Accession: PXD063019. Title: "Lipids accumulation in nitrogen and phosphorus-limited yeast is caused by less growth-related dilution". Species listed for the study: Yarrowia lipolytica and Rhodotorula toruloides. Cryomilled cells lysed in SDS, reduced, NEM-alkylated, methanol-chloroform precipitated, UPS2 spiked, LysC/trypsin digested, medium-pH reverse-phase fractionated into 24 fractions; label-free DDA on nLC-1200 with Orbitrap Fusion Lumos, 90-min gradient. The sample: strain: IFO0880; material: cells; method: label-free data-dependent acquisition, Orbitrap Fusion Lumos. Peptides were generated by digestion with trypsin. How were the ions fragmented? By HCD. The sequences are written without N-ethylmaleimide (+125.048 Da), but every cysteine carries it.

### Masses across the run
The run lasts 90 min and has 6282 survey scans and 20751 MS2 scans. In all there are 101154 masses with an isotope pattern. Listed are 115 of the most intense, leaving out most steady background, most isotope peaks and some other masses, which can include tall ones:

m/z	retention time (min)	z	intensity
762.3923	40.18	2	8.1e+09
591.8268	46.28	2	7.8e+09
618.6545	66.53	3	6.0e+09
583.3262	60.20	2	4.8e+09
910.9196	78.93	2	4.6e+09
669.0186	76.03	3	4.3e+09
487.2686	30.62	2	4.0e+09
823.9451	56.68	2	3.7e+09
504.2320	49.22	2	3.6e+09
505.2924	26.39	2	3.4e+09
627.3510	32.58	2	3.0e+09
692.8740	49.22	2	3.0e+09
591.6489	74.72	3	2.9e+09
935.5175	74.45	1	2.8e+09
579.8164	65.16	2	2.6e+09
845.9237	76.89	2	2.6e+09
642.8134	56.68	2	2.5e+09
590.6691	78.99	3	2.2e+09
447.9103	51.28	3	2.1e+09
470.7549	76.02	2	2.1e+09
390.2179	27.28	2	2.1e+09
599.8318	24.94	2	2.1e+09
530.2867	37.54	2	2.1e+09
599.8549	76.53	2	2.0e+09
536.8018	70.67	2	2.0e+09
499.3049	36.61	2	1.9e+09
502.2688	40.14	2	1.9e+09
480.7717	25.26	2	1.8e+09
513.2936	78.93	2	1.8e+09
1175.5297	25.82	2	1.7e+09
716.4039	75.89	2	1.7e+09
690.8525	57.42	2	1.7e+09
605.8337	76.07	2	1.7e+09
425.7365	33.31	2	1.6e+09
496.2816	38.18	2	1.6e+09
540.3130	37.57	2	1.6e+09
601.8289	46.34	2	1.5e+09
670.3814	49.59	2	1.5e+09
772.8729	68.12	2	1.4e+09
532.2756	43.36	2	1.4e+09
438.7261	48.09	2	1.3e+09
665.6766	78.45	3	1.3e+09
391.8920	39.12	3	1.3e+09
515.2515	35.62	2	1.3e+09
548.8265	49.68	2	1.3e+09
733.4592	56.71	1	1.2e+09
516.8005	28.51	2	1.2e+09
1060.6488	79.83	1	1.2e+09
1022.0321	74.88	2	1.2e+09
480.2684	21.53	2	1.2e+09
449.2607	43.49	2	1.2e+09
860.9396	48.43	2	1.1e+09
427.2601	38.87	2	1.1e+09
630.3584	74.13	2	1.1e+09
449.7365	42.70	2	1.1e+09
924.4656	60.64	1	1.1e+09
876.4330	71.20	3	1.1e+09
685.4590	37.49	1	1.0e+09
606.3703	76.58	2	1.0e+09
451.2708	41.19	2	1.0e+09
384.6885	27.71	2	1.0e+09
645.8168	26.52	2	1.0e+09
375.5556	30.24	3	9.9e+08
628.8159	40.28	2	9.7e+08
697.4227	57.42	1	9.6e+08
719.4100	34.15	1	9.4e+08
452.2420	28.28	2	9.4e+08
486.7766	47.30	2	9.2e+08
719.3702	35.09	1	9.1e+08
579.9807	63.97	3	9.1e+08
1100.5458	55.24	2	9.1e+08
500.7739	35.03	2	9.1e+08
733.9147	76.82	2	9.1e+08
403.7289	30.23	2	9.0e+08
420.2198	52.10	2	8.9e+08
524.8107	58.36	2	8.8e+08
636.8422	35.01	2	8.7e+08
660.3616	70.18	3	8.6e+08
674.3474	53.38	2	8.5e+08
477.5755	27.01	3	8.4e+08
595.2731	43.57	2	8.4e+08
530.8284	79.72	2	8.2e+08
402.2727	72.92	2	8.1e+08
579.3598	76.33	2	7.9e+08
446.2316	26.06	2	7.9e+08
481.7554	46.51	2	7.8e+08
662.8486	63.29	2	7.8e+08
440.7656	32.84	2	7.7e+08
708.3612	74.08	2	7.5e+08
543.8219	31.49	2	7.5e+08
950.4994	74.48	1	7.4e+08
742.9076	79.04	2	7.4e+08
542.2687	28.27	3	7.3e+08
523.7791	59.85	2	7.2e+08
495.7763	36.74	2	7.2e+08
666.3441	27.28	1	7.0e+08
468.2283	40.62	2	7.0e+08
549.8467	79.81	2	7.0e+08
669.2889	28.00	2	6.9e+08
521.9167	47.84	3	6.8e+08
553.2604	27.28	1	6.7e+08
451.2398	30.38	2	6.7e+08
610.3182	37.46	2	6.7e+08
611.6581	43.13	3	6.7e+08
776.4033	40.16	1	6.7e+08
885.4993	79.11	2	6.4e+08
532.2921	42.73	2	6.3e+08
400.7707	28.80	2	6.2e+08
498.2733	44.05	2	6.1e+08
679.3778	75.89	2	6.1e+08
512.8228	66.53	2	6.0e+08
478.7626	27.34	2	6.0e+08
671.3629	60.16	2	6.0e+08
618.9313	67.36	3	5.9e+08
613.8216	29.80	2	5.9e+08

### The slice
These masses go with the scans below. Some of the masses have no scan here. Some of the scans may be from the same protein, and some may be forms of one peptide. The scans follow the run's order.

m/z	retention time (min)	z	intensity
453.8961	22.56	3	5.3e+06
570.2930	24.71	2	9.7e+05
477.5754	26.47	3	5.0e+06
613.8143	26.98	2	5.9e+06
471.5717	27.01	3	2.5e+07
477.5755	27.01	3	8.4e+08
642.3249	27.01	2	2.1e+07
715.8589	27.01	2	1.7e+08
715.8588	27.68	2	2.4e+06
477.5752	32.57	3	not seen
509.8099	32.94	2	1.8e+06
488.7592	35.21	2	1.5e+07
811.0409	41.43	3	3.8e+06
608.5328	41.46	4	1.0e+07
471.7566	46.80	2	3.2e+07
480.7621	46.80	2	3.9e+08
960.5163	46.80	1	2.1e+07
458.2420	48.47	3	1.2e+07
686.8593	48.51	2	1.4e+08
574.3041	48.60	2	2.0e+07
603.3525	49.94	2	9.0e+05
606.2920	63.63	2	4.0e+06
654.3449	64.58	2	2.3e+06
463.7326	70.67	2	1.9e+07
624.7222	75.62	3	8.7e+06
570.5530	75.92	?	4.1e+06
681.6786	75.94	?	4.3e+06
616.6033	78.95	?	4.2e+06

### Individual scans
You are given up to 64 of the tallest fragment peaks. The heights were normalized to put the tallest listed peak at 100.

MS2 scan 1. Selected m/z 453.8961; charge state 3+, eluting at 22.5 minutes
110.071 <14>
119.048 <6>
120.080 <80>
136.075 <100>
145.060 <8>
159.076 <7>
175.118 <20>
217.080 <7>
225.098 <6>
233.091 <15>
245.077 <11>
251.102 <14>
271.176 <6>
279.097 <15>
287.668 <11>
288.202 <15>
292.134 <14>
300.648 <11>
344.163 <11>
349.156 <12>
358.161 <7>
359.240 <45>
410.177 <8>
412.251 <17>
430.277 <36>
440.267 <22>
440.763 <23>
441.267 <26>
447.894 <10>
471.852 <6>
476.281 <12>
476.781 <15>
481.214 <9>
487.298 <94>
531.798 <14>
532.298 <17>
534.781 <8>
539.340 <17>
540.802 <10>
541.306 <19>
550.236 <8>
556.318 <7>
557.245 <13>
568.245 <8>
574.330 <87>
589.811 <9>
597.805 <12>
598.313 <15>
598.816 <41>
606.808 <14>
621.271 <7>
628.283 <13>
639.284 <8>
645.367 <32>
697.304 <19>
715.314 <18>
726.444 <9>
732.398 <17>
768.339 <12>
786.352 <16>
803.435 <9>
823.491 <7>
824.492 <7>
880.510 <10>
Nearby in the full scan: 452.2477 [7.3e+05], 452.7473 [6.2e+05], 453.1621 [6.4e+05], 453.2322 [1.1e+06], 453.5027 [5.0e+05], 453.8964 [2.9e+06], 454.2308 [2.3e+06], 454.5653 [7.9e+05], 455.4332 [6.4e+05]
Candidate: FGSHQASASGAALR
Confidence: secure
Ions assigned: 175.118 = y(1), 288.202 = y(2), 359.240 = y(3), 430.277 = y(4), 487.298 = y(5), 574.330 = y(6), 287.668 = y(6)^2, 645.367 = y(7), 732.398 = y(8), 803.435 = y(9), 534.781 = y(11)^2, 606.808 = y(13)^2, 557.245 = b(5), 628.283 = b(6), 715.314 = b(7), 358.161 = b(7)^2, 786.352 = b(8), 271.176 = y(2)-NH3, 556.318 = y(6)-H2O, 597.805 = y(13)-H2O^2, 697.304 = b(7)-H2O, 349.156 = b(7)-H2O^2, 768.339 = b(8)-H2O, 447.894 = prec-H2O^3, 145.060 = internal GS, 159.076 = internal AS, 225.098 = internal SH, 410.177 = internal GSHQ, 110.071 = imm(H), 120.080 = imm(F)

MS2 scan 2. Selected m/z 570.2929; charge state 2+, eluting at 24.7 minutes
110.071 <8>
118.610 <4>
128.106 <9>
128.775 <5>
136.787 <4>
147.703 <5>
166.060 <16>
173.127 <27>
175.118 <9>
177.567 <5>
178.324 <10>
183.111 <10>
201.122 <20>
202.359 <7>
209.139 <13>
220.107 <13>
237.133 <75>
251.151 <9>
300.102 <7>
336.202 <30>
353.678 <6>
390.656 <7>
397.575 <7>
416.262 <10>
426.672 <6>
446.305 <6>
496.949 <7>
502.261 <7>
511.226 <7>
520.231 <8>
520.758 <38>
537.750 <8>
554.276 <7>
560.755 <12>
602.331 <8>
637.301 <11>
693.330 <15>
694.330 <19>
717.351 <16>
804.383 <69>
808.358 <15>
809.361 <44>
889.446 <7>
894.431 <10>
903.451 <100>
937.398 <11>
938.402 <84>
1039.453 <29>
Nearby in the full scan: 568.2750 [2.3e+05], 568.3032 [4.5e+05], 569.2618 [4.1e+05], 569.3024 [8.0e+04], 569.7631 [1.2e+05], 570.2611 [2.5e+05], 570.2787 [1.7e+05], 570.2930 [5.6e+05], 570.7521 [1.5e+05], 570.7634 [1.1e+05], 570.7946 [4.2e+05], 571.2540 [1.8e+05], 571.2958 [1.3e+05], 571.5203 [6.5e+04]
Candidate: VHVSN(deam)ADLQR
Confidence: probable
Ions assigned: 175.118 = y(1), 416.262 = y(3), 717.351 = y(6), 804.383 = y(7), 903.451 = y(8), 520.758 = y(9)^2, 237.133 = b(2), 336.202 = b(3), 209.139 = a(2), 110.071 = imm(H)

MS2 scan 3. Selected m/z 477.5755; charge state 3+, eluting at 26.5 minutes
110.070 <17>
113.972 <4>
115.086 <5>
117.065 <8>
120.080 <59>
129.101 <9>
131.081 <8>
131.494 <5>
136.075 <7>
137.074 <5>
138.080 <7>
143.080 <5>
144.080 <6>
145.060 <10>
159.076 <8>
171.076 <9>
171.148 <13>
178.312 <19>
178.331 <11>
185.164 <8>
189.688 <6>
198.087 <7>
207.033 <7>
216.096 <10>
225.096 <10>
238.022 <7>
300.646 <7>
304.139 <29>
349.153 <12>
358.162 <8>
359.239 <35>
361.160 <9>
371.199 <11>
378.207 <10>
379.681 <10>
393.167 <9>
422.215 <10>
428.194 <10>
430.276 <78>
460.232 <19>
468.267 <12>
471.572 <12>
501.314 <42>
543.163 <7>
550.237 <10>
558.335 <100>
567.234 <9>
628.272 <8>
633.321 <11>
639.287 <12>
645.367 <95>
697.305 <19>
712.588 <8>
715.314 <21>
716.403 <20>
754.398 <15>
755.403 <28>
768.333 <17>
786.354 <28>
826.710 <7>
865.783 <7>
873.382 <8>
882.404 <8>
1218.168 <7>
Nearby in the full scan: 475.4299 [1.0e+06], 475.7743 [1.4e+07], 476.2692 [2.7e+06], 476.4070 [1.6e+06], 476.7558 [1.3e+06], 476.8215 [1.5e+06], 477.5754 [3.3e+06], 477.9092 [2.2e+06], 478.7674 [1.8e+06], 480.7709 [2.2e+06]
Compared with scan 1, this peptide measures about 71.04 Da heavier. The peaks in common include that scan's b(7), b(7)^2 and b(8). Moved by the same mass: that scan's y(2) to 359.239 (y(3) here), y(3) to 430.276 (y(4) here), y(4) to 501.314 (y(5) here), y(5) to 558.335 (y(6) here), y(6) to 645.367 (y(7) here).
Candidate: FGSHQASASGAALRA
Confidence: secure
Ions assigned: 359.239 = y(3), 430.276 = y(4), 501.314 = y(5), 558.335 = y(6), 645.367 = y(7), 716.403 = y(8), 715.314 = b(7), 358.162 = b(7)^2, 786.354 = b(8), 873.382 = b(9), 633.321 = y(14)-H2O^2, 697.305 = b(7)-H2O, 349.153 = b(7)-H2O^2, 428.194 = b(9)-H2O^2, 471.572 = prec-H2O^3, 115.086 = internal AA-CO, 117.065 = internal GS-CO, 131.081 = internal AS-CO, 143.080 = internal AA, 145.060 = internal GS, 159.076 = internal AS, 198.087 = internal ASG-H2O, 216.096 = internal ASG, 225.096 = internal SH, 110.070 = imm(H), 120.080 = imm(F)

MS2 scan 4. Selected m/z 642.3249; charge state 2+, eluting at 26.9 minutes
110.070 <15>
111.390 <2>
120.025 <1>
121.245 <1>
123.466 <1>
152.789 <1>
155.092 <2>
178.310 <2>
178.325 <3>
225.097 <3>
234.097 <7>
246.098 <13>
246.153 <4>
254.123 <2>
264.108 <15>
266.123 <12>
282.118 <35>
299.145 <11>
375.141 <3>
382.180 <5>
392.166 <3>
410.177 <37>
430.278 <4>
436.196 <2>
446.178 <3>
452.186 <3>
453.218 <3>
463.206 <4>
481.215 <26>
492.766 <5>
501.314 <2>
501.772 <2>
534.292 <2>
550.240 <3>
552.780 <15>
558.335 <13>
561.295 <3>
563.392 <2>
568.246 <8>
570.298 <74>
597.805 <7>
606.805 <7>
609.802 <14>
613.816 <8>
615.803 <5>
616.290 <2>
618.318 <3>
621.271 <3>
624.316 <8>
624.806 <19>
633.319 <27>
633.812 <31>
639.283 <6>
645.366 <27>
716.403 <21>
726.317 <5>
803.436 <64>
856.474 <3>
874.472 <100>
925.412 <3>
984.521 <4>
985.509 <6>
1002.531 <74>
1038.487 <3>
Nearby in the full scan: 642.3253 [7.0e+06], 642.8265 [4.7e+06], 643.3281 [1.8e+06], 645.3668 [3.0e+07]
Against scan 3, this peptide measures about 147.07 Da lighter. The peaks in common include that scan's y(4), y(5), y(6), y(7) and y(8). Moved by the same mass: scan 3's b(7) to 568.246 (b(6) here), b(8) to 639.283 (b(7) here), b(9) to 726.317 (b(8) here).
Candidate: GSHQASASGAALRA
Confidence: secure
Ions assigned: 246.153 = y(2), 430.278 = y(4), 501.314 = y(5), 558.335 = y(6), 645.366 = y(7), 716.403 = y(8), 803.436 = y(9), 874.472 = y(10), 1002.531 = y(11), 501.772 = y(11)^2, 570.298 = y(12)^2, 613.816 = y(13)^2, 282.118 = b(3), 410.177 = b(4), 481.215 = b(5), 568.246 = b(6), 639.283 = b(7), 726.317 = b(8), 925.412 = b(11), 463.206 = b(11)^2, 1038.487 = b(12), 597.805 = b(13)^2, 984.521 = y(11)-H2O, 985.509 = y(11)-NH3, 492.766 = y(11)-H2O^2, 561.295 = y(12)-H2O^2, 264.108 = b(3)-H2O, 550.240 = b(6)-H2O, 621.271 = b(7)-H2O, 254.123 = a(3), 382.180 = a(4), 453.218 = a(5), 633.319 = prec-H2O^2, 633.812 = prec-NH3^2, 225.097 = internal SH, 266.123 = internal HQ, 110.070 = imm(H)

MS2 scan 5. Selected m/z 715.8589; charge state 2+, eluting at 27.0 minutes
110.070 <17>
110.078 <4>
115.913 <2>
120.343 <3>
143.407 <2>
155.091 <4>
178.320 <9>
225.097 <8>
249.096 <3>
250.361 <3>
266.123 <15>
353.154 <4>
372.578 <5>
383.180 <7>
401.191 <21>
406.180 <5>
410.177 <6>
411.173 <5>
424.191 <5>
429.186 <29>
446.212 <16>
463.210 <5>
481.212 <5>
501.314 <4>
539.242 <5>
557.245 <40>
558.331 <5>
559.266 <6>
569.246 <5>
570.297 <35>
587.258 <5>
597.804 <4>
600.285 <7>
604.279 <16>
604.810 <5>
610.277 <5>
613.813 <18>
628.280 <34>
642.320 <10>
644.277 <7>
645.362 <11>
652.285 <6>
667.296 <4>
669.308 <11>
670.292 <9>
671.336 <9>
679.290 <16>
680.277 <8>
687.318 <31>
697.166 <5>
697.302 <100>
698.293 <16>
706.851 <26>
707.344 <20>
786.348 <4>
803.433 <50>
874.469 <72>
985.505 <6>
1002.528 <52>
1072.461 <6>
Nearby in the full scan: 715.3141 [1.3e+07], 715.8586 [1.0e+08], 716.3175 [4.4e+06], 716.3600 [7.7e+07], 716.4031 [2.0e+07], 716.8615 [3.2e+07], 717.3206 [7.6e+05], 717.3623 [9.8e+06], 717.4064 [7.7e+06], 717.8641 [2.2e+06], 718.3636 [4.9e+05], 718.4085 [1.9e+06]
Same neutral mass as scan 3, at another charge and at about the same time. Shared peaks include scan 3's b(8), y(5), y(6) and y(7).
Candidate: FGSHQASASGAALRA
Confidence: secure
Ions assigned: 501.314 = y(5), 558.331 = y(6), 645.362 = y(7), 803.433 = y(9), 874.469 = y(10), 1002.528 = y(11), 570.297 = y(12)^2, 613.813 = y(13)^2, 642.320 = y(14)^2, 429.186 = b(4), 557.245 = b(5), 628.280 = b(6), 786.348 = b(8), 671.336 = b(14)^2, 985.505 = y(11)-NH3, 604.810 = y(13)-H2O^2, 411.173 = b(4)-H2O, 610.277 = b(6)-H2O, 697.302 = b(7)-H2O, 698.293 = b(7)-NH3, 401.191 = a(4), 600.285 = a(6), 706.851 = prec-H2O^2, 707.344 = prec-NH3^2, 225.097 = internal SH, 266.123 = internal HQ, 353.154 = internal SHQ, 410.177 = internal GSHQ, 424.191 = internal SHQA, 110.070 = imm(H)

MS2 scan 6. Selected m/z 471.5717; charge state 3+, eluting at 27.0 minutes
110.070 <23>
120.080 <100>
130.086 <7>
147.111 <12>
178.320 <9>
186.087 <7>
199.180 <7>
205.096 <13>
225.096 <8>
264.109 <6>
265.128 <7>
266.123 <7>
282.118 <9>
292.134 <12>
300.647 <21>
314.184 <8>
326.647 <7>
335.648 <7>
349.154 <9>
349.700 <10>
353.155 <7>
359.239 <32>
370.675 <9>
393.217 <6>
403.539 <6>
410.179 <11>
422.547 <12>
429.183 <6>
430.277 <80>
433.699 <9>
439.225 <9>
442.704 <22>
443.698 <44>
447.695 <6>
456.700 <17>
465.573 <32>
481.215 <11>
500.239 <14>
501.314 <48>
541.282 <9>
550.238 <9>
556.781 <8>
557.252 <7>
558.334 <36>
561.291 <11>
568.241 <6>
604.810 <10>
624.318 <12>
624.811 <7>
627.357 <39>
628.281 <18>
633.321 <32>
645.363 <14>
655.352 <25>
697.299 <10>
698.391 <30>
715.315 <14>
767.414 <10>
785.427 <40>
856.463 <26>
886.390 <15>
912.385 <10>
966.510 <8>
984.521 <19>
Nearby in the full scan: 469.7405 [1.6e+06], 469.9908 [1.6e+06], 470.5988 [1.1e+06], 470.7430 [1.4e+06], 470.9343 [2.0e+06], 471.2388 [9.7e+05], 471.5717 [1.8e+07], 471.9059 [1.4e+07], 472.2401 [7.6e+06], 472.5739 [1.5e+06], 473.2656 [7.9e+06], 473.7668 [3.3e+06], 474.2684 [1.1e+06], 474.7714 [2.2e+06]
Against scan 5, the neutral mass is about 18.01 Da lighter. Shared peaks include that scan's b(4), b(5), b(6), y(5) and y(6). Shifted by that mass, divided by the ion's charge: scan 5's y(7) to 627.357, y(9) to 785.427, y(10) to 856.463, y(11) to 984.521, y(12)^2 to 561.291.
Candidate: FGSHQASAS(-h2o)GAALRA
Confidence: probable
Ions assigned: 359.239 = y(3), 430.277 = y(4), 501.314 = y(5), 558.334 = y(6), 627.357 = y(7), 314.184 = y(7)^2, 698.391 = y(8), 349.700 = y(8)^2, 785.427 = y(9), 393.217 = y(9)^2, 856.463 = y(10), 984.521 = y(11), 561.291 = y(12)^2, 604.810 = y(13)^2, 403.539 = y(13)^3, 633.321 = y(14)^2, 422.547 = y(14)^3, 205.096 = b(2), 429.183 = b(4), 557.252 = b(5), 628.281 = b(6), 715.315 = b(7), 912.385 = b(10), 456.700 = b(10)^2, 767.414 = y(9)-H2O, 966.510 = y(11)-H2O, 624.318 = y(14)-H2O^2, 624.811 = y(14)-NH3^2, 697.299 = b(7)-H2O, 349.154 = b(7)-H2O^2, 447.695 = b(10)-H2O^2, 465.573 = prec-H2O^3, 225.096 = internal SH, 264.109 = internal GSH-H2O, 266.123 = internal HQ, 282.118 = internal GSH, 353.155 = internal SHQ, 410.179 = internal GSHQ, 110.070 = imm(H), 120.080 = imm(F)

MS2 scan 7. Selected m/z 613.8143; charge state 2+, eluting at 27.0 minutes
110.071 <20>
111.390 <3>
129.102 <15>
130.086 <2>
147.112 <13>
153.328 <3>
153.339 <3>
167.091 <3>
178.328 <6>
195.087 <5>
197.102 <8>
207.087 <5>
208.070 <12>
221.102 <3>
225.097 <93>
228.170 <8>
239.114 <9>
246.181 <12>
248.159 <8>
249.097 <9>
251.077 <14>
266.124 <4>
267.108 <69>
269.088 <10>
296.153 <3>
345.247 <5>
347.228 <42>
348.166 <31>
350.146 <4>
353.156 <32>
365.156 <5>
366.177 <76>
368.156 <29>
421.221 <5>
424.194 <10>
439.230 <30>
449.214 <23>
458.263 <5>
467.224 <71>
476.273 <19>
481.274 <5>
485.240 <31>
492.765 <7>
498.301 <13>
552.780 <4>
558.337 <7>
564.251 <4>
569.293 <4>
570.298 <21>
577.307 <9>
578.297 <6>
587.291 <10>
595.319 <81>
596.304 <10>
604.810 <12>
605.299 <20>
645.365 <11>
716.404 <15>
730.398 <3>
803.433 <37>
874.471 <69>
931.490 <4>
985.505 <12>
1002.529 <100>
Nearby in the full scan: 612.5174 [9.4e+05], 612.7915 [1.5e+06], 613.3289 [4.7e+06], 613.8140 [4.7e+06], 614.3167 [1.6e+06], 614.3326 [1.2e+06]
Compared with scan 4, the neutral mass is about 57.02 Da lighter. The two peak together, so the shorter may have broken off the longer in the ion source. Recurring here: that scan's y(6), y(7), y(8), y(9), y(10), y(11) and y(12)^2. Shifted by that mass, divided by the ion's charge: that scan's b(3) to 225.097 (b(2) here), b(4) to 353.156 (b(3) here), b(5) to 424.194 (b(4) here), b(13)^2 to 569.293 (b(12)^2 here).
Candidate: SHQASASGAALRA
Confidence: secure
Ions assigned: 558.337 = y(6), 645.365 = y(7), 716.404 = y(8), 803.433 = y(9), 874.471 = y(10), 1002.529 = y(11), 570.298 = y(12)^2, 225.097 = b(2), 353.156 = b(3), 424.194 = b(4), 569.293 = b(12)^2, 985.505 = y(11)-NH3, 492.765 = y(11)-H2O^2, 207.087 = b(2)-H2O, 564.251 = b(6)-H2O, 197.102 = a(2), 604.810 = prec-H2O^2, 605.299 = prec-NH3^2, 110.071 = imm(H)

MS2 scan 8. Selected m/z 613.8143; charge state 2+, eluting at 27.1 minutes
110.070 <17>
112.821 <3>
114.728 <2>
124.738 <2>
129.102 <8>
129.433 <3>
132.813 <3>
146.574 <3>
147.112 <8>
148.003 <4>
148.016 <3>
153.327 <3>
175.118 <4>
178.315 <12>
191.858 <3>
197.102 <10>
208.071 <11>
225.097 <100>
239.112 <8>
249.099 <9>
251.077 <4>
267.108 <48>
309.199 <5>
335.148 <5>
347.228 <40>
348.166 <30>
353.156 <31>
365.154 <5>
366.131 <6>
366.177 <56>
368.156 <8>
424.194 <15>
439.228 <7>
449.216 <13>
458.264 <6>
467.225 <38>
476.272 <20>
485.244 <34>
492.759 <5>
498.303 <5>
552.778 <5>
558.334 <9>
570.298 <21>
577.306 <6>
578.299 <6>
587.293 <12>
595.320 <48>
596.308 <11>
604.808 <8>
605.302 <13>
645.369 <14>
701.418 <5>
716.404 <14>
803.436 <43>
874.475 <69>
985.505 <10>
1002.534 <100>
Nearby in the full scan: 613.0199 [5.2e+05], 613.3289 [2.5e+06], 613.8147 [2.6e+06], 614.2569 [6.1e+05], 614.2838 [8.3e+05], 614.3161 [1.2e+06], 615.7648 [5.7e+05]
Same precursor as scan 7 and at about the same time. Recurring here: scan 7's b(4), y(6), y(7), y(8), y(9), y(10), y(11) and y(12)^2.
Candidate: SHQASASGAALRA
Confidence: secure
Ions assigned: 558.334 = y(6), 645.369 = y(7), 716.404 = y(8), 803.436 = y(9), 874.475 = y(10), 1002.534 = y(11), 570.298 = y(12)^2, 225.097 = b(2), 353.156 = b(3), 424.194 = b(4), 335.148 = b(7)^2, 985.505 = y(11)-NH3, 492.759 = y(11)-H2O^2, 197.102 = a(2), 604.808 = prec-H2O^2, 605.302 = prec-NH3^2, 110.070 = imm(H)

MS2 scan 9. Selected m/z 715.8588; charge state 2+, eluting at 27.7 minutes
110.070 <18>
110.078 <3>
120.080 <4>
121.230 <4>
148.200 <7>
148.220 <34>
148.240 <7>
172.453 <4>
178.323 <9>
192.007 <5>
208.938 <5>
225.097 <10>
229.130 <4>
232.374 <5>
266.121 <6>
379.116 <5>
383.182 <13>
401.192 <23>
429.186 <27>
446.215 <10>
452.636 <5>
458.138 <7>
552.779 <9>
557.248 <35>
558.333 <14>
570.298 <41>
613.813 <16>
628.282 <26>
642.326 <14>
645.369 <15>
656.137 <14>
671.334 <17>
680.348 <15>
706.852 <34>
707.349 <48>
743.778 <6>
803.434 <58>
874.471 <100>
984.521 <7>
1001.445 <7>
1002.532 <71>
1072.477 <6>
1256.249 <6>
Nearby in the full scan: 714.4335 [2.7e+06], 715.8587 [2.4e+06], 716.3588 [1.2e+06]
The same precursor as scan 5. Shared peaks include that scan's y(6), y(7), y(9), y(10), y(11), y(12)^2, y(13)^2 and y(14)^2.
Candidate: FGSHQASASGAALRA
Confidence: secure
Ions assigned: 558.333 = y(6), 645.369 = y(7), 803.434 = y(9), 874.471 = y(10), 1002.532 = y(11), 570.298 = y(12)^2, 613.813 = y(13)^2, 642.326 = y(14)^2, 429.186 = b(4), 557.248 = b(5), 628.282 = b(6), 1001.445 = b(11), 1072.477 = b(12), 671.334 = b(14)^2, 229.130 = y(2)-NH3, 984.521 = y(11)-H2O, 401.192 = a(4), 706.852 = prec-H2O^2, 707.349 = prec-NH3^2, 225.097 = internal SH, 110.070 = imm(H), 120.080 = imm(F)

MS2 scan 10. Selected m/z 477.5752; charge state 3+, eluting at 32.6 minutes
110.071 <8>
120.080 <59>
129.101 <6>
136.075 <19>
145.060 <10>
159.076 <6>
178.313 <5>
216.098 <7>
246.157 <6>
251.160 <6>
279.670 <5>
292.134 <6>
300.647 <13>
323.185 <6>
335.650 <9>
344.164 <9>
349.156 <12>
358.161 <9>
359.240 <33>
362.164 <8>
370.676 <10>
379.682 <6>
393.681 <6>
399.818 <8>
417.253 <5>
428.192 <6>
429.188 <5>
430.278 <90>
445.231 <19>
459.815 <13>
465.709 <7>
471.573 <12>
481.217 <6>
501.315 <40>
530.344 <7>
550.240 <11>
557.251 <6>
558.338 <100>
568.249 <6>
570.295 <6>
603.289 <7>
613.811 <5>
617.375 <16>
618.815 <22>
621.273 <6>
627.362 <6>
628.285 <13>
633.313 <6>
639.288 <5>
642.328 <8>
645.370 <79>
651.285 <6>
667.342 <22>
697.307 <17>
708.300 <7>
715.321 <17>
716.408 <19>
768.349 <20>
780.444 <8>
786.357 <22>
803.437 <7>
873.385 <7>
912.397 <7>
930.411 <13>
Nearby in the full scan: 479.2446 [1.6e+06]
The same neutral mass as scan 5, in a different charge state, but 6 min later. The peaks in common include that scan's b(8), y(5), y(6), y(7), y(9), y(12)^2, y(13)^2 and y(14)^2.
Candidate: FGSHQASASGAALRA
Confidence: secure
Ions assigned: 246.157 = y(2), 359.240 = y(3), 430.278 = y(4), 501.315 = y(5), 251.160 = y(5)^2, 558.338 = y(6), 279.670 = y(6)^2, 645.370 = y(7), 323.185 = y(7)^2, 716.408 = y(8), 803.437 = y(9), 570.295 = y(12)^2, 613.811 = y(13)^2, 642.328 = y(14)^2, 292.134 = b(3), 429.188 = b(4), 557.251 = b(5), 628.285 = b(6), 715.321 = b(7), 358.161 = b(7)^2, 786.357 = b(8), 393.681 = b(8)^2, 873.385 = b(9), 930.411 = b(10), 465.709 = b(10)^2, 627.362 = y(7)-H2O, 633.313 = y(14)-H2O^2, 697.307 = b(7)-H2O, 349.156 = b(7)-H2O^2, 768.349 = b(8)-H2O, 428.192 = b(9)-H2O^2, 912.397 = b(10)-H2O, 471.573 = prec-H2O^3, 145.060 = internal GS, 159.076 = internal AS, 216.098 = internal ASG, 110.071 = imm(H), 120.080 = imm(F)

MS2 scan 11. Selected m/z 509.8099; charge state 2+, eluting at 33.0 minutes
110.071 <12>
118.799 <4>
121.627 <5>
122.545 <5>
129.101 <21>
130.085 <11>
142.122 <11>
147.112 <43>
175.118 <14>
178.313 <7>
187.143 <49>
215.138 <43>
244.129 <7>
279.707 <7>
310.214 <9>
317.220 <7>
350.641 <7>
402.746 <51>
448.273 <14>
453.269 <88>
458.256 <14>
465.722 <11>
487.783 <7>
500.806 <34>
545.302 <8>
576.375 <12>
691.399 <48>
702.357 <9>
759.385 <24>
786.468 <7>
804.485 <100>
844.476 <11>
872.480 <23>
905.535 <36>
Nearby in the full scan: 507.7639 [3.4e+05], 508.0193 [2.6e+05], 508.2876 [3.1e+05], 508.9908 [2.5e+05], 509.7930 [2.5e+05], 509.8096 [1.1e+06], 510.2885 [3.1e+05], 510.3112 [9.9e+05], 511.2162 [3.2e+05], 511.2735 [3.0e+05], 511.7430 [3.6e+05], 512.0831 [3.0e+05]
Candidate: LTIDKSTLK
Confidence: probable
Ions assigned: 147.112 = y(1), 448.273 = y(4), 576.375 = y(5), 691.399 = y(6), 804.485 = y(7), 402.746 = y(7)^2, 905.535 = y(8), 453.269 = y(8)^2, 215.138 = b(2), 129.101 = y(1)-H2O, 130.085 = y(1)-NH3, 786.468 = y(7)-H2O, 310.214 = b(3)-H2O, 187.143 = a(2), 500.806 = prec-H2O^2, 244.129 = internal DK

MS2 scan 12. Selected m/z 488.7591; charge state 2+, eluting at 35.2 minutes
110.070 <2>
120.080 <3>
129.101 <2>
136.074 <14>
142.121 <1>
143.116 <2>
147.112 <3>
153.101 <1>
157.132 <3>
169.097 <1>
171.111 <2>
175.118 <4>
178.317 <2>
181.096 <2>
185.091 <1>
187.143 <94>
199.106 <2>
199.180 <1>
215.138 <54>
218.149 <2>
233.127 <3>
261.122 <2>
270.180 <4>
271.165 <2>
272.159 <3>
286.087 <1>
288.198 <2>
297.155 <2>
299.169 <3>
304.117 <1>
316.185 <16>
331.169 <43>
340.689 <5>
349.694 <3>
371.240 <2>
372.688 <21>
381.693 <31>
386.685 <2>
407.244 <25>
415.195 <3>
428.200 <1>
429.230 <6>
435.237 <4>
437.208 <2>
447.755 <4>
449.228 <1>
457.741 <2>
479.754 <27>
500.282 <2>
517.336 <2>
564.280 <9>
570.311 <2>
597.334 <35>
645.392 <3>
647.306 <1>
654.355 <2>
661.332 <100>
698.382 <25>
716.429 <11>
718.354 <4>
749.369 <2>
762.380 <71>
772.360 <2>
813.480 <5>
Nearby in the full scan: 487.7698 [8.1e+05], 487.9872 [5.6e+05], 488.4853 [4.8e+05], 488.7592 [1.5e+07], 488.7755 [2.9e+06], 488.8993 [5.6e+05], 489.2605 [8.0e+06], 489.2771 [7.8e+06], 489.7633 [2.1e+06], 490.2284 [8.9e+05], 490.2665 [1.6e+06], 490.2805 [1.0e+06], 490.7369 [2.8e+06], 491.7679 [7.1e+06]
Candidate: TLTPEM(ox)IR
Confidence: secure
Ions assigned: 175.118 = y(1), 288.198 = y(2), 435.237 = y(3), 564.280 = y(4), 661.332 = y(5), 331.169 = y(5)^2, 762.380 = y(6), 381.693 = y(6)^2, 215.138 = b(2), 316.185 = b(3), 371.240 = y(3)-CH4SO, 500.282 = y(4)-CH4SO, 597.334 = y(5)-CH4SO, 299.169 = y(5)-CH4SO^2, 698.382 = y(6)-CH4SO, 349.694 = y(6)-CH4SO^2, 372.688 = y(6)-H2O^2, 429.230 = y(7)-H2O^2, 187.143 = a(2), 479.754 = prec-H2O^2, 171.111 = internal TP-CO, 181.096 = internal TP-H2O, 199.106 = internal TP

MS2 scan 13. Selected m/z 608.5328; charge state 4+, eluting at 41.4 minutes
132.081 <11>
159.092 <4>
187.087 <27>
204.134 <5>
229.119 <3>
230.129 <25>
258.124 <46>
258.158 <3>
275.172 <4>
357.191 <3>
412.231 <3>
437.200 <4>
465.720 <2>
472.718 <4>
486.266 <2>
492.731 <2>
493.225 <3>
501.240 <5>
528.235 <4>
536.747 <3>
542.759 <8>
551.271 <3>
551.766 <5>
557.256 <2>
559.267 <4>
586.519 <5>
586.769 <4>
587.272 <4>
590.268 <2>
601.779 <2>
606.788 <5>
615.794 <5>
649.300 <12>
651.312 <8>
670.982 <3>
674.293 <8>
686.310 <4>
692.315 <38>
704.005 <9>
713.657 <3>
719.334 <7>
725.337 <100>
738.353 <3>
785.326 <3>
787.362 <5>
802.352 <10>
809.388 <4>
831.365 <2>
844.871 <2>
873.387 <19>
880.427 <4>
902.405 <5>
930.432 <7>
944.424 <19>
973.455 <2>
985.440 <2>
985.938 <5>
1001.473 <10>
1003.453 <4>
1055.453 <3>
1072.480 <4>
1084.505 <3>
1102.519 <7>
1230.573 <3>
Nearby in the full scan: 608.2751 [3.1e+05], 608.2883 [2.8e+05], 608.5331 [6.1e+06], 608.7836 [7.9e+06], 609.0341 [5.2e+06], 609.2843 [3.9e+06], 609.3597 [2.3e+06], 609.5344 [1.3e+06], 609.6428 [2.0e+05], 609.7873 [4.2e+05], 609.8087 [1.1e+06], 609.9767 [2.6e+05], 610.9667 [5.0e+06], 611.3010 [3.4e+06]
Candidate: AWVETRPMSEATQAAQDM(ox)HAGK
Confidence: secure
Ions assigned: 204.134 = y(2), 275.172 = y(3), 412.231 = y(4), 559.267 = y(5), 674.293 = y(6), 802.352 = y(7), 873.387 = y(8), 437.200 = y(8)^2, 944.424 = y(9), 472.718 = y(9)^2, 1072.480 = y(10), 536.747 = y(10)^2, 844.871 = y(16)^2, 973.455 = y(18)^2, 649.300 = y(18)^3, 692.315 = y(19)^3, 725.337 = y(20)^3, 787.362 = y(21)^3, 258.124 = b(2), 357.191 = b(3), 738.353 = y(7)-CH4SO, 785.326 = y(7)-NH3, 809.388 = y(8)-CH4SO, 880.427 = y(9)-CH4SO, 1055.453 = y(10)-NH3, 528.235 = y(10)-NH3^2, 230.129 = a(2), 229.119 = internal VE, 258.158 = internal TR, 486.266 = internal VETR, 159.092 = imm(W)

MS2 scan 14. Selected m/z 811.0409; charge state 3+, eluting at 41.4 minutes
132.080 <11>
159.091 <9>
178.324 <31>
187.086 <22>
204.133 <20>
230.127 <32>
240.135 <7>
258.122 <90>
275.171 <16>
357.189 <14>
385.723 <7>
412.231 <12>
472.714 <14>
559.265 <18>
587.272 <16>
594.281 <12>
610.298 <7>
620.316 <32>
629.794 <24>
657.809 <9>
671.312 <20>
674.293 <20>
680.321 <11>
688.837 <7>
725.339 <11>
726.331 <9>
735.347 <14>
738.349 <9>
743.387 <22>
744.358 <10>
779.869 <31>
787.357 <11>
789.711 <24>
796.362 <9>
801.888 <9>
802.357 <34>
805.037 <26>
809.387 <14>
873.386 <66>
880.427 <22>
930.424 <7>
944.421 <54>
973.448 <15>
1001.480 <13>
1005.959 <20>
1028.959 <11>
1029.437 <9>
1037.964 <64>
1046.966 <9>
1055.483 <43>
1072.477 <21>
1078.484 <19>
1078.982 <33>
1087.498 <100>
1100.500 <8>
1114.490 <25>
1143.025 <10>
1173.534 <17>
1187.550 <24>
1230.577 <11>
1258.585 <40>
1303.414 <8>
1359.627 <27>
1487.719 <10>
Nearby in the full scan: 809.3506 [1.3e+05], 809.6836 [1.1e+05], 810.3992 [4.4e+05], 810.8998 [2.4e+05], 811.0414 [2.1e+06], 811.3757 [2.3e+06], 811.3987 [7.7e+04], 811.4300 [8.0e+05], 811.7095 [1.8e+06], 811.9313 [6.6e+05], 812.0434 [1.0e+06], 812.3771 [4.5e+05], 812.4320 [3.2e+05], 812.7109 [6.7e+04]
The same neutral mass as scan 13, in a different charge state and at about the same time. Recurring here: that scan's y(7), y(8), y(9), y(9)^2, y(10), y(18)^2, y(20)^3 and y(21)^3.
Candidate: AWVETRPMSEATQAAQDM(ox)HAGK
Confidence: secure
Ions assigned: 204.133 = y(2), 275.171 = y(3), 412.231 = y(4), 559.265 = y(5), 674.293 = y(6), 802.357 = y(7), 873.386 = y(8), 944.421 = y(9), 472.714 = y(9)^2, 1072.477 = y(10), 1173.534 = y(11), 973.448 = y(18)^2, 1037.964 = y(19)^2, 1087.498 = y(20)^2, 725.339 = y(20)^3, 787.357 = y(21)^3, 258.122 = b(2), 357.189 = b(3), 587.272 = b(5), 743.387 = b(6), 1187.550 = b(10), 594.281 = b(10)^2, 1258.585 = b(11), 629.794 = b(11)^2, 1359.627 = b(12), 680.321 = b(12)^2, 1487.719 = b(13), 744.358 = b(13)^2, 779.869 = b(14)^2, 1078.982 = b(19)^2, 1114.490 = b(20)^2, 1143.025 = b(21)^2, 738.349 = y(7)-CH4SO, 809.387 = y(8)-CH4SO, 880.427 = y(9)-CH4SO, 1028.959 = y(19)-H2O^2, 1029.437 = y(19)-NH3^2, 1078.484 = y(20)-H2O^2, 671.312 = b(12)-H2O^2, 735.347 = b(13)-H2O^2, 230.127 = a(2), 789.711 = prec-CH4SO^3, 805.037 = prec-H2O^3, 159.091 = imm(W)

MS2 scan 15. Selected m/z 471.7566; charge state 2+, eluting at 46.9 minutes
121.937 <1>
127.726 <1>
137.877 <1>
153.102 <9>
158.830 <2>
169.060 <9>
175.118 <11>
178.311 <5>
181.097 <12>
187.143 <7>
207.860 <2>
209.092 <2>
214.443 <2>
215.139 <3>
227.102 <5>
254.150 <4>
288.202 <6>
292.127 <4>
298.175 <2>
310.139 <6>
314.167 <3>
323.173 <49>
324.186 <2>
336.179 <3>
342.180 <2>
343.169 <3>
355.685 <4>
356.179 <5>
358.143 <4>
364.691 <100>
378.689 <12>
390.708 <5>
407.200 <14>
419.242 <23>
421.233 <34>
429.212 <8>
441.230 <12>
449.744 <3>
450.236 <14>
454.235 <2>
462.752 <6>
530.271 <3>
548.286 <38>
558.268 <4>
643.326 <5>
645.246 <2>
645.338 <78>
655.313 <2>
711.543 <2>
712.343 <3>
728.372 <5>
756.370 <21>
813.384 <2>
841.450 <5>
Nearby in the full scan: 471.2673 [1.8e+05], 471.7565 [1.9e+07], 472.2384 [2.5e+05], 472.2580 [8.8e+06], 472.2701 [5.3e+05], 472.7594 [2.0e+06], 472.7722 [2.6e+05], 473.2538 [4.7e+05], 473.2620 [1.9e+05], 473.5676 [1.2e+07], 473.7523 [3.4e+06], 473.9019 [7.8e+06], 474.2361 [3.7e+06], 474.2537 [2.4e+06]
Against scan 12, this peptide measures about 34.00 Da lighter. Shared peaks include that scan's b(2), y(1) and y(2). Shifted by that mass, divided by the ion's charge: that scan's y(6) to 728.372, y(6)^2 to 364.691.
Candidate: TLT(-h2o)PEMIR
Confidence: probable
Ions assigned: 175.118 = y(1), 288.202 = y(2), 419.242 = y(3), 548.286 = y(4), 645.338 = y(5), 323.173 = y(5)^2, 728.372 = y(6), 364.691 = y(6)^2, 841.450 = y(7), 421.233 = y(7)^2, 215.139 = b(2), 298.175 = b(3), 655.313 = b(6), 530.271 = y(4)-H2O, 314.167 = y(5)-H2O^2, 355.685 = y(6)-H2O^2, 356.179 = y(6)-NH3^2, 187.143 = a(2), 462.752 = prec-H2O^2, 153.102 = internal T(-h2o)P-CO, 181.097 = internal T(-h2o)P, 209.092 = internal PE-H2O, 227.102 = internal PE, 292.127 = internal T(-h2o)PE-H2O, 310.139 = internal T(-h2o)PE, 358.143 = internal PEM

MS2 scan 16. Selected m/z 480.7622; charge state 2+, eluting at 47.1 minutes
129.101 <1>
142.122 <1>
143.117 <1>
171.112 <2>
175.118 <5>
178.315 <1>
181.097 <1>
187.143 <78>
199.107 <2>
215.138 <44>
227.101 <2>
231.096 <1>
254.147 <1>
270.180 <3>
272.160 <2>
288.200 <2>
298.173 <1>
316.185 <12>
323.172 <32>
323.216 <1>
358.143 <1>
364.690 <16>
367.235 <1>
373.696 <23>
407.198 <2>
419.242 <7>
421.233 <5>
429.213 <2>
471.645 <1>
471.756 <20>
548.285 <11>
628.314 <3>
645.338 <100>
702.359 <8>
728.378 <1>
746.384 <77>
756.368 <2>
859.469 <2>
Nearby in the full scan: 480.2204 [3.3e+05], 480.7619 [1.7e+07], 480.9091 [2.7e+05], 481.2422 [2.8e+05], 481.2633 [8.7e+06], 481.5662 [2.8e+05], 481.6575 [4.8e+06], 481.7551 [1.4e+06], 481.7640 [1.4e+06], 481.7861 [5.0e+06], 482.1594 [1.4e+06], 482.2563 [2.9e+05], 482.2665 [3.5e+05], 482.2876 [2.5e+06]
Compared with scan 12, the neutral mass is about 15.99 Da lighter. The peaks in common include that scan's b(2), b(3), y(1) and y(2). Moved by the same mass, divided by the ion's charge: scan 12's y(3) to 419.242, y(4) to 548.285, y(5) to 645.338, y(5)^2 to 323.172, y(6) to 746.384.
Candidate: TLTPEMIR
Confidence: secure
Ions assigned: 175.118 = y(1), 288.200 = y(2), 419.242 = y(3), 548.285 = y(4), 645.338 = y(5), 323.172 = y(5)^2, 746.384 = y(6), 373.696 = y(6)^2, 859.469 = y(7), 215.138 = b(2), 316.185 = b(3), 628.314 = y(5)-NH3, 728.378 = y(6)-H2O, 364.690 = y(6)-H2O^2, 421.233 = y(7)-H2O^2, 298.173 = b(3)-H2O, 187.143 = a(2), 471.756 = prec-H2O^2, 171.112 = internal TP-CO, 181.097 = internal TP-H2O, 199.107 = internal TP, 227.101 = internal PE, 358.143 = internal PEM

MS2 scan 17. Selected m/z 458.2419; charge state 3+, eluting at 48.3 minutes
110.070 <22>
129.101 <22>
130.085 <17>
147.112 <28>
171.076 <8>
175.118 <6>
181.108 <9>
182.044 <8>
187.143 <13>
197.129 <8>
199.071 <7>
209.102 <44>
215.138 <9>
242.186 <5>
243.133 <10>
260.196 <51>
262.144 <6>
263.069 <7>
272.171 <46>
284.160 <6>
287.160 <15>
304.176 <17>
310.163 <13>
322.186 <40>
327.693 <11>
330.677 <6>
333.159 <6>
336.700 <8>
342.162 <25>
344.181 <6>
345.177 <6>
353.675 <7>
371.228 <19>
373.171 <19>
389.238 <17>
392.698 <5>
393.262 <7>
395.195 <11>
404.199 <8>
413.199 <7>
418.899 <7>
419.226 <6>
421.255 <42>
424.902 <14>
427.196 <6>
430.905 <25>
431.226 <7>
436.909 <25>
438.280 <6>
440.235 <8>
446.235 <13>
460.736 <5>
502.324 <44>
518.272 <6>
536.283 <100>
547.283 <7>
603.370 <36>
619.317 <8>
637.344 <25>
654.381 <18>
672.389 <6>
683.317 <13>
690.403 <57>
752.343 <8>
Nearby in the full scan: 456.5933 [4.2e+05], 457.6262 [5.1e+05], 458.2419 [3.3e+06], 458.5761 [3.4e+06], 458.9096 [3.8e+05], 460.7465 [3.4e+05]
Candidate: HALVDM(ox)STIELK
Confidence: secure
Ions assigned: 147.112 = y(1), 260.196 = y(2), 389.238 = y(3), 502.324 = y(4), 603.370 = y(5), 690.403 = y(6), 419.226 = y(7)^2, 209.102 = b(2), 322.186 = b(3), 421.255 = b(4), 536.283 = b(5), 683.317 = b(6), 342.162 = b(6)^2, 129.101 = y(1)-H2O, 130.085 = y(1)-NH3, 242.186 = y(2)-H2O, 371.228 = y(3)-H2O, 672.389 = y(6)-H2O, 336.700 = y(6)-H2O^2, 304.176 = b(3)-H2O, 518.272 = b(5)-H2O, 619.317 = b(6)-CH4SO, 333.159 = b(6)-H2O^2, 752.343 = b(7)-H2O, 427.196 = b(8)-H2O^2, 181.108 = a(2), 393.262 = a(4), 436.909 = prec-CH4SO^3, 187.143 = internal TI-CO, 197.129 = internal TI-H2O, 215.138 = internal TI, 243.133 = internal IE, 263.069 = internal DM(ox), 344.181 = internal TIE, 110.070 = imm(H)

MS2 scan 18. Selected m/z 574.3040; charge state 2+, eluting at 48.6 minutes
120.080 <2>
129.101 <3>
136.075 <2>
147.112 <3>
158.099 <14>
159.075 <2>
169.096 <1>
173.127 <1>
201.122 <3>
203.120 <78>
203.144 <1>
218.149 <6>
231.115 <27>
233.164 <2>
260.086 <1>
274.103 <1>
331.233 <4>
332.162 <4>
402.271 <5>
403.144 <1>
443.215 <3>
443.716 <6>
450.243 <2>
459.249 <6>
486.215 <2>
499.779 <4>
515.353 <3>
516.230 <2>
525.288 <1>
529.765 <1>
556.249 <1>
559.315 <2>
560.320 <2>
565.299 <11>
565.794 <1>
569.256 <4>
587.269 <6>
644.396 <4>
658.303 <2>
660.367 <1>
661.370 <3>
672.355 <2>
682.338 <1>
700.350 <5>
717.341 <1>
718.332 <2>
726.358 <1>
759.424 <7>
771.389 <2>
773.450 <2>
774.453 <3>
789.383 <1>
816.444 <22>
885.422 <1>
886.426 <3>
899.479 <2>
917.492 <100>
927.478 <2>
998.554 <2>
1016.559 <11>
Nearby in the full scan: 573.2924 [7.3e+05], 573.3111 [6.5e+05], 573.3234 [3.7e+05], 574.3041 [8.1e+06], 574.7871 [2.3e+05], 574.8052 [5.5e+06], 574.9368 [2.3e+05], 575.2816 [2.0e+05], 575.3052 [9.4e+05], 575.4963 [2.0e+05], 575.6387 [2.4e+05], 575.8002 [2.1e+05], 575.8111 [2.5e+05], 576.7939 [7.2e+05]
Candidate: MVTGDQ(deam)LAIAK
Confidence: secure
Ions assigned: 147.112 = y(1), 218.149 = y(2), 331.233 = y(3), 402.271 = y(4), 515.353 = y(5), 644.396 = y(6), 759.424 = y(7), 816.444 = y(8), 917.492 = y(9), 459.249 = y(9)^2, 1016.559 = y(10), 231.115 = b(2), 332.162 = b(3), 129.101 = y(1)-H2O, 201.122 = y(2)-NH3, 899.479 = y(9)-H2O, 450.243 = y(9)-H2O^2, 998.554 = y(10)-H2O, 499.779 = y(10)-H2O^2, 203.120 = a(2), 565.299 = prec-H2O^2, 565.794 = prec-NH3^2, 159.075 = internal TG, 274.103 = internal TGD, 403.144 = internal TGDQ(deam)

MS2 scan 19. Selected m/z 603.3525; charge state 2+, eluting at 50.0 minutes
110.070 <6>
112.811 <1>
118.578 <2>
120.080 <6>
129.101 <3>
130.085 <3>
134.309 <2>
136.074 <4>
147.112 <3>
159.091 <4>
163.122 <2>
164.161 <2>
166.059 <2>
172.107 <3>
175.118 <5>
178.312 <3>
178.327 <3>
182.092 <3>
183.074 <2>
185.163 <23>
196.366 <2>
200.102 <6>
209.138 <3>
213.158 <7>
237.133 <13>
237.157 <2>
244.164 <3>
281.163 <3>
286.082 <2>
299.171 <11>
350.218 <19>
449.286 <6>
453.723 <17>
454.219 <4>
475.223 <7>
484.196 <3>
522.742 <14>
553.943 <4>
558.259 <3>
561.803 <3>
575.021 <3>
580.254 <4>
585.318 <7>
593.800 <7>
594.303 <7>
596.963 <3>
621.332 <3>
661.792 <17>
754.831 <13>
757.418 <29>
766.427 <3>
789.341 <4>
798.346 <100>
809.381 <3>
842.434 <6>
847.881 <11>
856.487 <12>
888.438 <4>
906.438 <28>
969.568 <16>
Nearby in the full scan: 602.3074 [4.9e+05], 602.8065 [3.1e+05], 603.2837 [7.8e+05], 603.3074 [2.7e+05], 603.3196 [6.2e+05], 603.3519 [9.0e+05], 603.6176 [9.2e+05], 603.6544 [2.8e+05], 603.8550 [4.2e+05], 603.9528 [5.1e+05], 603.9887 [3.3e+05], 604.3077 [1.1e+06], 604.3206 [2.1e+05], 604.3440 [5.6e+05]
Candidate: VHLVPSLPTSR
Confidence: favoured
Ions assigned: 175.118 = y(1), 757.418 = y(7), 856.487 = y(8), 969.568 = y(9), 237.133 = b(2), 350.218 = b(3), 449.286 = b(4), 209.138 = a(2), 110.070 = imm(H)

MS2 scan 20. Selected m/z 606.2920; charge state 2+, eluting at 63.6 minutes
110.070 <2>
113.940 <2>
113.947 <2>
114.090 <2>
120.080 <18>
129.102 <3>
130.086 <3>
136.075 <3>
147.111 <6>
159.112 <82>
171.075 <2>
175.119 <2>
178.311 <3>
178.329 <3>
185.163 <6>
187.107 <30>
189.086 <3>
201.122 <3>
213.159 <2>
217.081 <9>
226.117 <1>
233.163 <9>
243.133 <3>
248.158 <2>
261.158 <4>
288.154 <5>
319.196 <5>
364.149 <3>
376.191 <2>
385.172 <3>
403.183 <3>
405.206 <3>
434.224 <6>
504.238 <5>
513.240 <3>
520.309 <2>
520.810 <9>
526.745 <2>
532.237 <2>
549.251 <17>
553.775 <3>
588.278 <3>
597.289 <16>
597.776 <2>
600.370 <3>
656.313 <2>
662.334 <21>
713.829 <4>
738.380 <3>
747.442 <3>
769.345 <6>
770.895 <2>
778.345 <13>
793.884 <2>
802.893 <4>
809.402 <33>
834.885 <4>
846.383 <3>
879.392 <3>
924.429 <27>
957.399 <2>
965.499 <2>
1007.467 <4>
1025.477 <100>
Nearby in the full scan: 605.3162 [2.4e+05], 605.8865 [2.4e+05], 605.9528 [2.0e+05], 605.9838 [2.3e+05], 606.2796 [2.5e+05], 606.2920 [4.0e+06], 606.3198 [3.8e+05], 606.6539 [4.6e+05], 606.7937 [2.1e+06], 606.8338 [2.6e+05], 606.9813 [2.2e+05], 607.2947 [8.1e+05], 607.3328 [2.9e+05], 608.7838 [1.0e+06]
Candidate: SVTDFLDDATK
Confidence: secure
Ions assigned: 147.111 = y(1), 248.158 = y(2), 319.196 = y(3), 434.224 = y(4), 549.251 = y(5), 662.334 = y(6), 809.402 = y(7), 405.206 = y(7)^2, 924.429 = y(8), 1025.477 = y(9), 513.240 = y(9)^2, 187.107 = b(2), 288.154 = b(3), 403.183 = b(4), 129.102 = y(1)-H2O, 130.086 = y(1)-NH3, 1007.467 = y(9)-H2O, 504.238 = y(9)-H2O^2, 553.775 = y(10)-H2O^2, 385.172 = b(4)-H2O, 532.237 = b(5)-H2O, 159.112 = a(2), 597.289 = prec-H2O^2, 597.776 = prec-NH3^2, 189.086 = internal TD-CO, 201.122 = internal VT, 217.081 = internal TD, 233.163 = internal FL-CO, 261.158 = internal FL, 364.149 = internal TDF, 120.080 = imm(F)

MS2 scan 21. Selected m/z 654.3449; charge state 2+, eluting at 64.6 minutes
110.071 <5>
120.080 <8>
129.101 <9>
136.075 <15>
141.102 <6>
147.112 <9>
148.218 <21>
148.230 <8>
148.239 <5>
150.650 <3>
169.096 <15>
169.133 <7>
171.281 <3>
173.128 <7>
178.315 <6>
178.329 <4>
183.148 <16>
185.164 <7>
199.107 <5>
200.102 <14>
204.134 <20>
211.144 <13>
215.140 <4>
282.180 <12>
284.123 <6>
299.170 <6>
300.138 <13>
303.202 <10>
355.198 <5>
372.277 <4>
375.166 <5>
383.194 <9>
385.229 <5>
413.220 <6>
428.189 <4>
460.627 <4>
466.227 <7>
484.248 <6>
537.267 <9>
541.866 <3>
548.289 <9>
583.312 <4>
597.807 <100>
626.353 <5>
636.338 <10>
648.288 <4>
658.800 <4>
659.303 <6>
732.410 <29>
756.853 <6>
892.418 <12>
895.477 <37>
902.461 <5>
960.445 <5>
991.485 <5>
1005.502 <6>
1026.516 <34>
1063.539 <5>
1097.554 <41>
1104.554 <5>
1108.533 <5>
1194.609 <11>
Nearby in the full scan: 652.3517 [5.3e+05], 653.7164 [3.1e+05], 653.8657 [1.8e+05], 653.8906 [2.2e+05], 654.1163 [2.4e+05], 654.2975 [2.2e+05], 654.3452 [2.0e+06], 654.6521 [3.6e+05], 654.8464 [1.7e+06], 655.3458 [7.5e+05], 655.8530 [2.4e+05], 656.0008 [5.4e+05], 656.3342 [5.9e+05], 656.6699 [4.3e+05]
Candidate: LPAMYGQMLVGK
Confidence: secure
Ions assigned: 147.112 = y(1), 204.134 = y(2), 303.202 = y(3), 732.410 = y(7), 895.477 = y(8), 1026.516 = y(9), 1097.554 = y(10), 1194.609 = y(11), 597.807 = y(11)^2, 211.144 = b(2), 282.180 = b(3), 413.220 = b(4), 892.418 = b(8), 1005.502 = b(9), 1104.554 = b(10), 129.101 = y(1)-H2O, 183.148 = a(2), 385.229 = a(4), 141.102 = internal PA-CO, 169.096 = internal PA, 300.138 = internal PAM, 136.075 = imm(Y)

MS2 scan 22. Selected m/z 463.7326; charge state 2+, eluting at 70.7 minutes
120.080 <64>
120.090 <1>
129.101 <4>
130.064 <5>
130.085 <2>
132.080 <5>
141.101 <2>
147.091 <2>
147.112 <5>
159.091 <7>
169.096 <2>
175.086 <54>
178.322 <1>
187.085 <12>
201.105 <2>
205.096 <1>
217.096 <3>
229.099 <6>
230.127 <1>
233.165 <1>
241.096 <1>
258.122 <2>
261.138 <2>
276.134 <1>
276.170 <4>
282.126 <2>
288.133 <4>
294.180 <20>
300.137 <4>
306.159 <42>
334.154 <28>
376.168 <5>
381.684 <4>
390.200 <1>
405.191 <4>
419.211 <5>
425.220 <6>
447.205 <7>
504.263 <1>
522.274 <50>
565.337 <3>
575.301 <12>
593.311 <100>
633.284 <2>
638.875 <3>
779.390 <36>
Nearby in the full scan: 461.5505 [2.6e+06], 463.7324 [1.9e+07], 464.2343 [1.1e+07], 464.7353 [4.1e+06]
Candidate: FWAPMFK
Confidence: secure
Ions assigned: 147.112 = y(1), 294.180 = y(2), 425.220 = y(3), 522.274 = y(4), 593.311 = y(5), 779.390 = y(6), 390.200 = y(6)^2, 334.154 = b(2), 405.191 = b(3), 633.284 = b(5), 129.101 = y(1)-H2O, 130.085 = y(1)-NH3, 276.170 = y(2)-H2O, 504.263 = y(4)-H2O, 381.684 = y(6)-NH3^2, 306.159 = a(2), 141.101 = internal AP-CO, 169.096 = internal AP, 201.105 = internal PM-CO, 229.099 = internal PM, 230.127 = internal WA-CO, 258.122 = internal WA, 300.137 = internal APM, 376.168 = internal PMF, 447.205 = internal APMF, 120.080 = imm(F), 159.091 = imm(W)

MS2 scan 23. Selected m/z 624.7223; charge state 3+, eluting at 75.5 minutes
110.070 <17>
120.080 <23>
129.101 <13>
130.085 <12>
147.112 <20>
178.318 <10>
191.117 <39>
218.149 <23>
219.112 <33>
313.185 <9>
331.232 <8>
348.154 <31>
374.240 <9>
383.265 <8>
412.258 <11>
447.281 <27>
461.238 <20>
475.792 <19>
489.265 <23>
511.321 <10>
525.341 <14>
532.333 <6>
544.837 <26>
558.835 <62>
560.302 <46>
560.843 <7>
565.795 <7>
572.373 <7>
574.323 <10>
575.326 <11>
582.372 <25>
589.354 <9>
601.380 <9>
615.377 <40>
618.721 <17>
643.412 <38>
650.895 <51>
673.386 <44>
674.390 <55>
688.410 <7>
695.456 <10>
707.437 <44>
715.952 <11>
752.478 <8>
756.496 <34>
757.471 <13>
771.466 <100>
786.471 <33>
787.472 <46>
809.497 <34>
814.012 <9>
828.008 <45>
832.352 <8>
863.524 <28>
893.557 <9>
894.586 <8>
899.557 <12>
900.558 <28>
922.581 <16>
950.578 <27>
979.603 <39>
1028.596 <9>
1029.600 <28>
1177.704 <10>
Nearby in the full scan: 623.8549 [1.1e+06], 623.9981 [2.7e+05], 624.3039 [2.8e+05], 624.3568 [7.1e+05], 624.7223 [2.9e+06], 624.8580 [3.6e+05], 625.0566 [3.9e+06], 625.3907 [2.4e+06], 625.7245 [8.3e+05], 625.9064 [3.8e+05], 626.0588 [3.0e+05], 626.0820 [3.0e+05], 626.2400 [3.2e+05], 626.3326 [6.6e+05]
Candidate: RVGVIGIGGLGHLALQIAK
Confidence: secure
Ions assigned: 147.112 = y(1), 218.149 = y(2), 331.232 = y(3), 572.373 = y(5), 643.412 = y(6), 756.496 = y(7), 893.557 = y(8), 447.281 = y(8)^2, 950.578 = y(9), 475.792 = y(9)^2, 532.333 = y(10)^2, 560.843 = y(11)^2, 1177.704 = y(12), 589.354 = y(12)^2, 582.372 = b(6), 695.456 = b(7), 752.478 = b(8), 809.497 = b(9), 922.581 = b(10), 979.603 = b(11), 558.835 = b(12)^2, 615.377 = b(13)^2, 650.895 = b(14)^2, 707.437 = b(15)^2, 771.466 = b(16)^2, 828.008 = b(17)^2, 863.524 = b(18)^2, 129.101 = y(1)-H2O, 130.085 = y(1)-NH3, 120.080 = b(2)-NH3^2, 894.586 = a(10), 618.721 = prec-H2O^3, 313.185 = internal ALQ, 383.265 = internal VIGI, 110.070 = imm(H)

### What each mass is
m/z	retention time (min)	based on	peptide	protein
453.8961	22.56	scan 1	FGSHQASASGAALR	Plasma membrane ATPase (A0A0K3C9M6)
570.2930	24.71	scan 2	VHVSN(deam)ADLQR	Plasma membrane ATPase (A0A0K3C9M6)
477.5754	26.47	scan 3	FGSHQASASGAALRA	Plasma membrane ATPase (A0A0K3C9M6)
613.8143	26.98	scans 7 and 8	SHQASASGAALRA	Plasma membrane ATPase (A0A0K3C9M6)
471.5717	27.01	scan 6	FGSHQASAS(-h2o)GAALRA	Plasma membrane ATPase (A0A0K3C9M6)
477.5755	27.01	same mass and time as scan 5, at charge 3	FGSHQASASGAALRA	Plasma membrane ATPase (A0A0K3C9M6)
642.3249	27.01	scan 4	GSHQASASGAALRA	Plasma membrane ATPase (A0A0K3C9M6)
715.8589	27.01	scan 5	FGSHQASASGAALRA	Plasma membrane ATPase (A0A0K3C9M6)
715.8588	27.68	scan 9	FGSHQASASGAALRA	Plasma membrane ATPase (A0A0K3C9M6)
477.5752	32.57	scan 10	FGSHQASASGAALRA	Plasma membrane ATPase (A0A0K3C9M6)
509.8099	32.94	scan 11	LTIDKSTLK	Plasma membrane ATPase (A0A0K3C9M6)
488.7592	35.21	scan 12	TLTPEM(ox)IR	BY PROTMAP: gi|342320884|gb|EGU12822.1| NADP-dependent alcohol dehydrogenase [Rhodotorula glutinis ATCC 204091] (A0A0K3CCX8)
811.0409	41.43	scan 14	AWVETRPMSEATQAAQDM(ox)HAGK	BY PROTMAP: gi|342320884|gb|EGU12822.1| NADP-dependent alcohol dehydrogenase [Rhodotorula glutinis ATCC 204091] (A0A0K3CCX8)
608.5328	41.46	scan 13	AWVETRPMSEATQAAQDM(ox)HAGK	BY PROTMAP: gi|342320884|gb|EGU12822.1| NADP-dependent alcohol dehydrogenase [Rhodotorula glutinis ATCC 204091] (A0A0K3CCX8)
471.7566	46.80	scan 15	TLT(-h2o)PEMIR	BY PROTMAP: gi|342320884|gb|EGU12822.1| NADP-dependent alcohol dehydrogenase [Rhodotorula glutinis ATCC 204091] (A0A0K3CCX8)
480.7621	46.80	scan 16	TLTPEMIR	BY PROTMAP: gi|342320884|gb|EGU12822.1| NADP-dependent alcohol dehydrogenase [Rhodotorula glutinis ATCC 204091] (A0A0K3CCX8)
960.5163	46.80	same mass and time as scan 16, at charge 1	TLTPEMIR	BY PROTMAP: gi|342320884|gb|EGU12822.1| NADP-dependent alcohol dehydrogenase [Rhodotorula glutinis ATCC 204091] (A0A0K3CCX8)
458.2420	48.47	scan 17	HALVDM(ox)STIELK	Plasma membrane ATPase (A0A0K3C9M6)
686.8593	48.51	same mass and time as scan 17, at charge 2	HALVDM(ox)STIELK	Plasma membrane ATPase (A0A0K3C9M6)
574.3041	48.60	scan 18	MVTGDQ(deam)LAIAK	Plasma membrane ATPase (A0A0K3C9M6)
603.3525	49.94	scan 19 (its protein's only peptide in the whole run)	VHLVPSLPTSR (uncertain)	Deoxycytidylate deaminase (A0A0K3C7M0), if the peptide is right (rests on one peptide)
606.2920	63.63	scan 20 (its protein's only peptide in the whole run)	SVTDFLDDATK	DNA replication complex GINS protein PSF3 (A0A061ALE4) (rests on one peptide)
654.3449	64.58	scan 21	LPAMYGQMLVGK	BY PROTMAP: gi|342320884|gb|EGU12822.1| NADP-dependent alcohol dehydrogenase [Rhodotorula glutinis ATCC 204091] (A0A0K3CCX8)
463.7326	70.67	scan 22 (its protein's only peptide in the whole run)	FWAPMFK	Mitochondrial pyruvate carrier (A0A2T0A4X2) (rests on one peptide)
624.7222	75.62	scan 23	RVGVIGIGGLGHLALQIAK	BY PROTMAP: gi|342320884|gb|EGU12822.1| NADP-dependent alcohol dehydrogenase [Rhodotorula glutinis ATCC 204091] (A0A0K3CCX8)
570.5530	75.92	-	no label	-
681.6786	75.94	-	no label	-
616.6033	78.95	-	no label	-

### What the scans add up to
- Scans 1, 2, 3, 4, 5, 6, 7, 8, 9, 10, 11, 17 and 18: 8 peptides of Plasma membrane ATPase (FGENESH: predicted gene_4.96, A0A0K3C9M6). These scans cover residues 66-77, 415-423, 587-597 and 977-1001 of its 1001 residues.
- Scans 12, 13, 14, 15, 16, 21 and 23: 4 peptides of BY PROTMAP: gi|342320884|gb|EGU12822.1| NADP-dependent alcohol dehydrogenase [Rhodotorula glutinis ATCC 204091] (FGENESH: predicted gene_5.169, A0A0K3CCX8). These scans cover residues 180-187, 395-413, 520-531 and 560-581 of its 590 residues.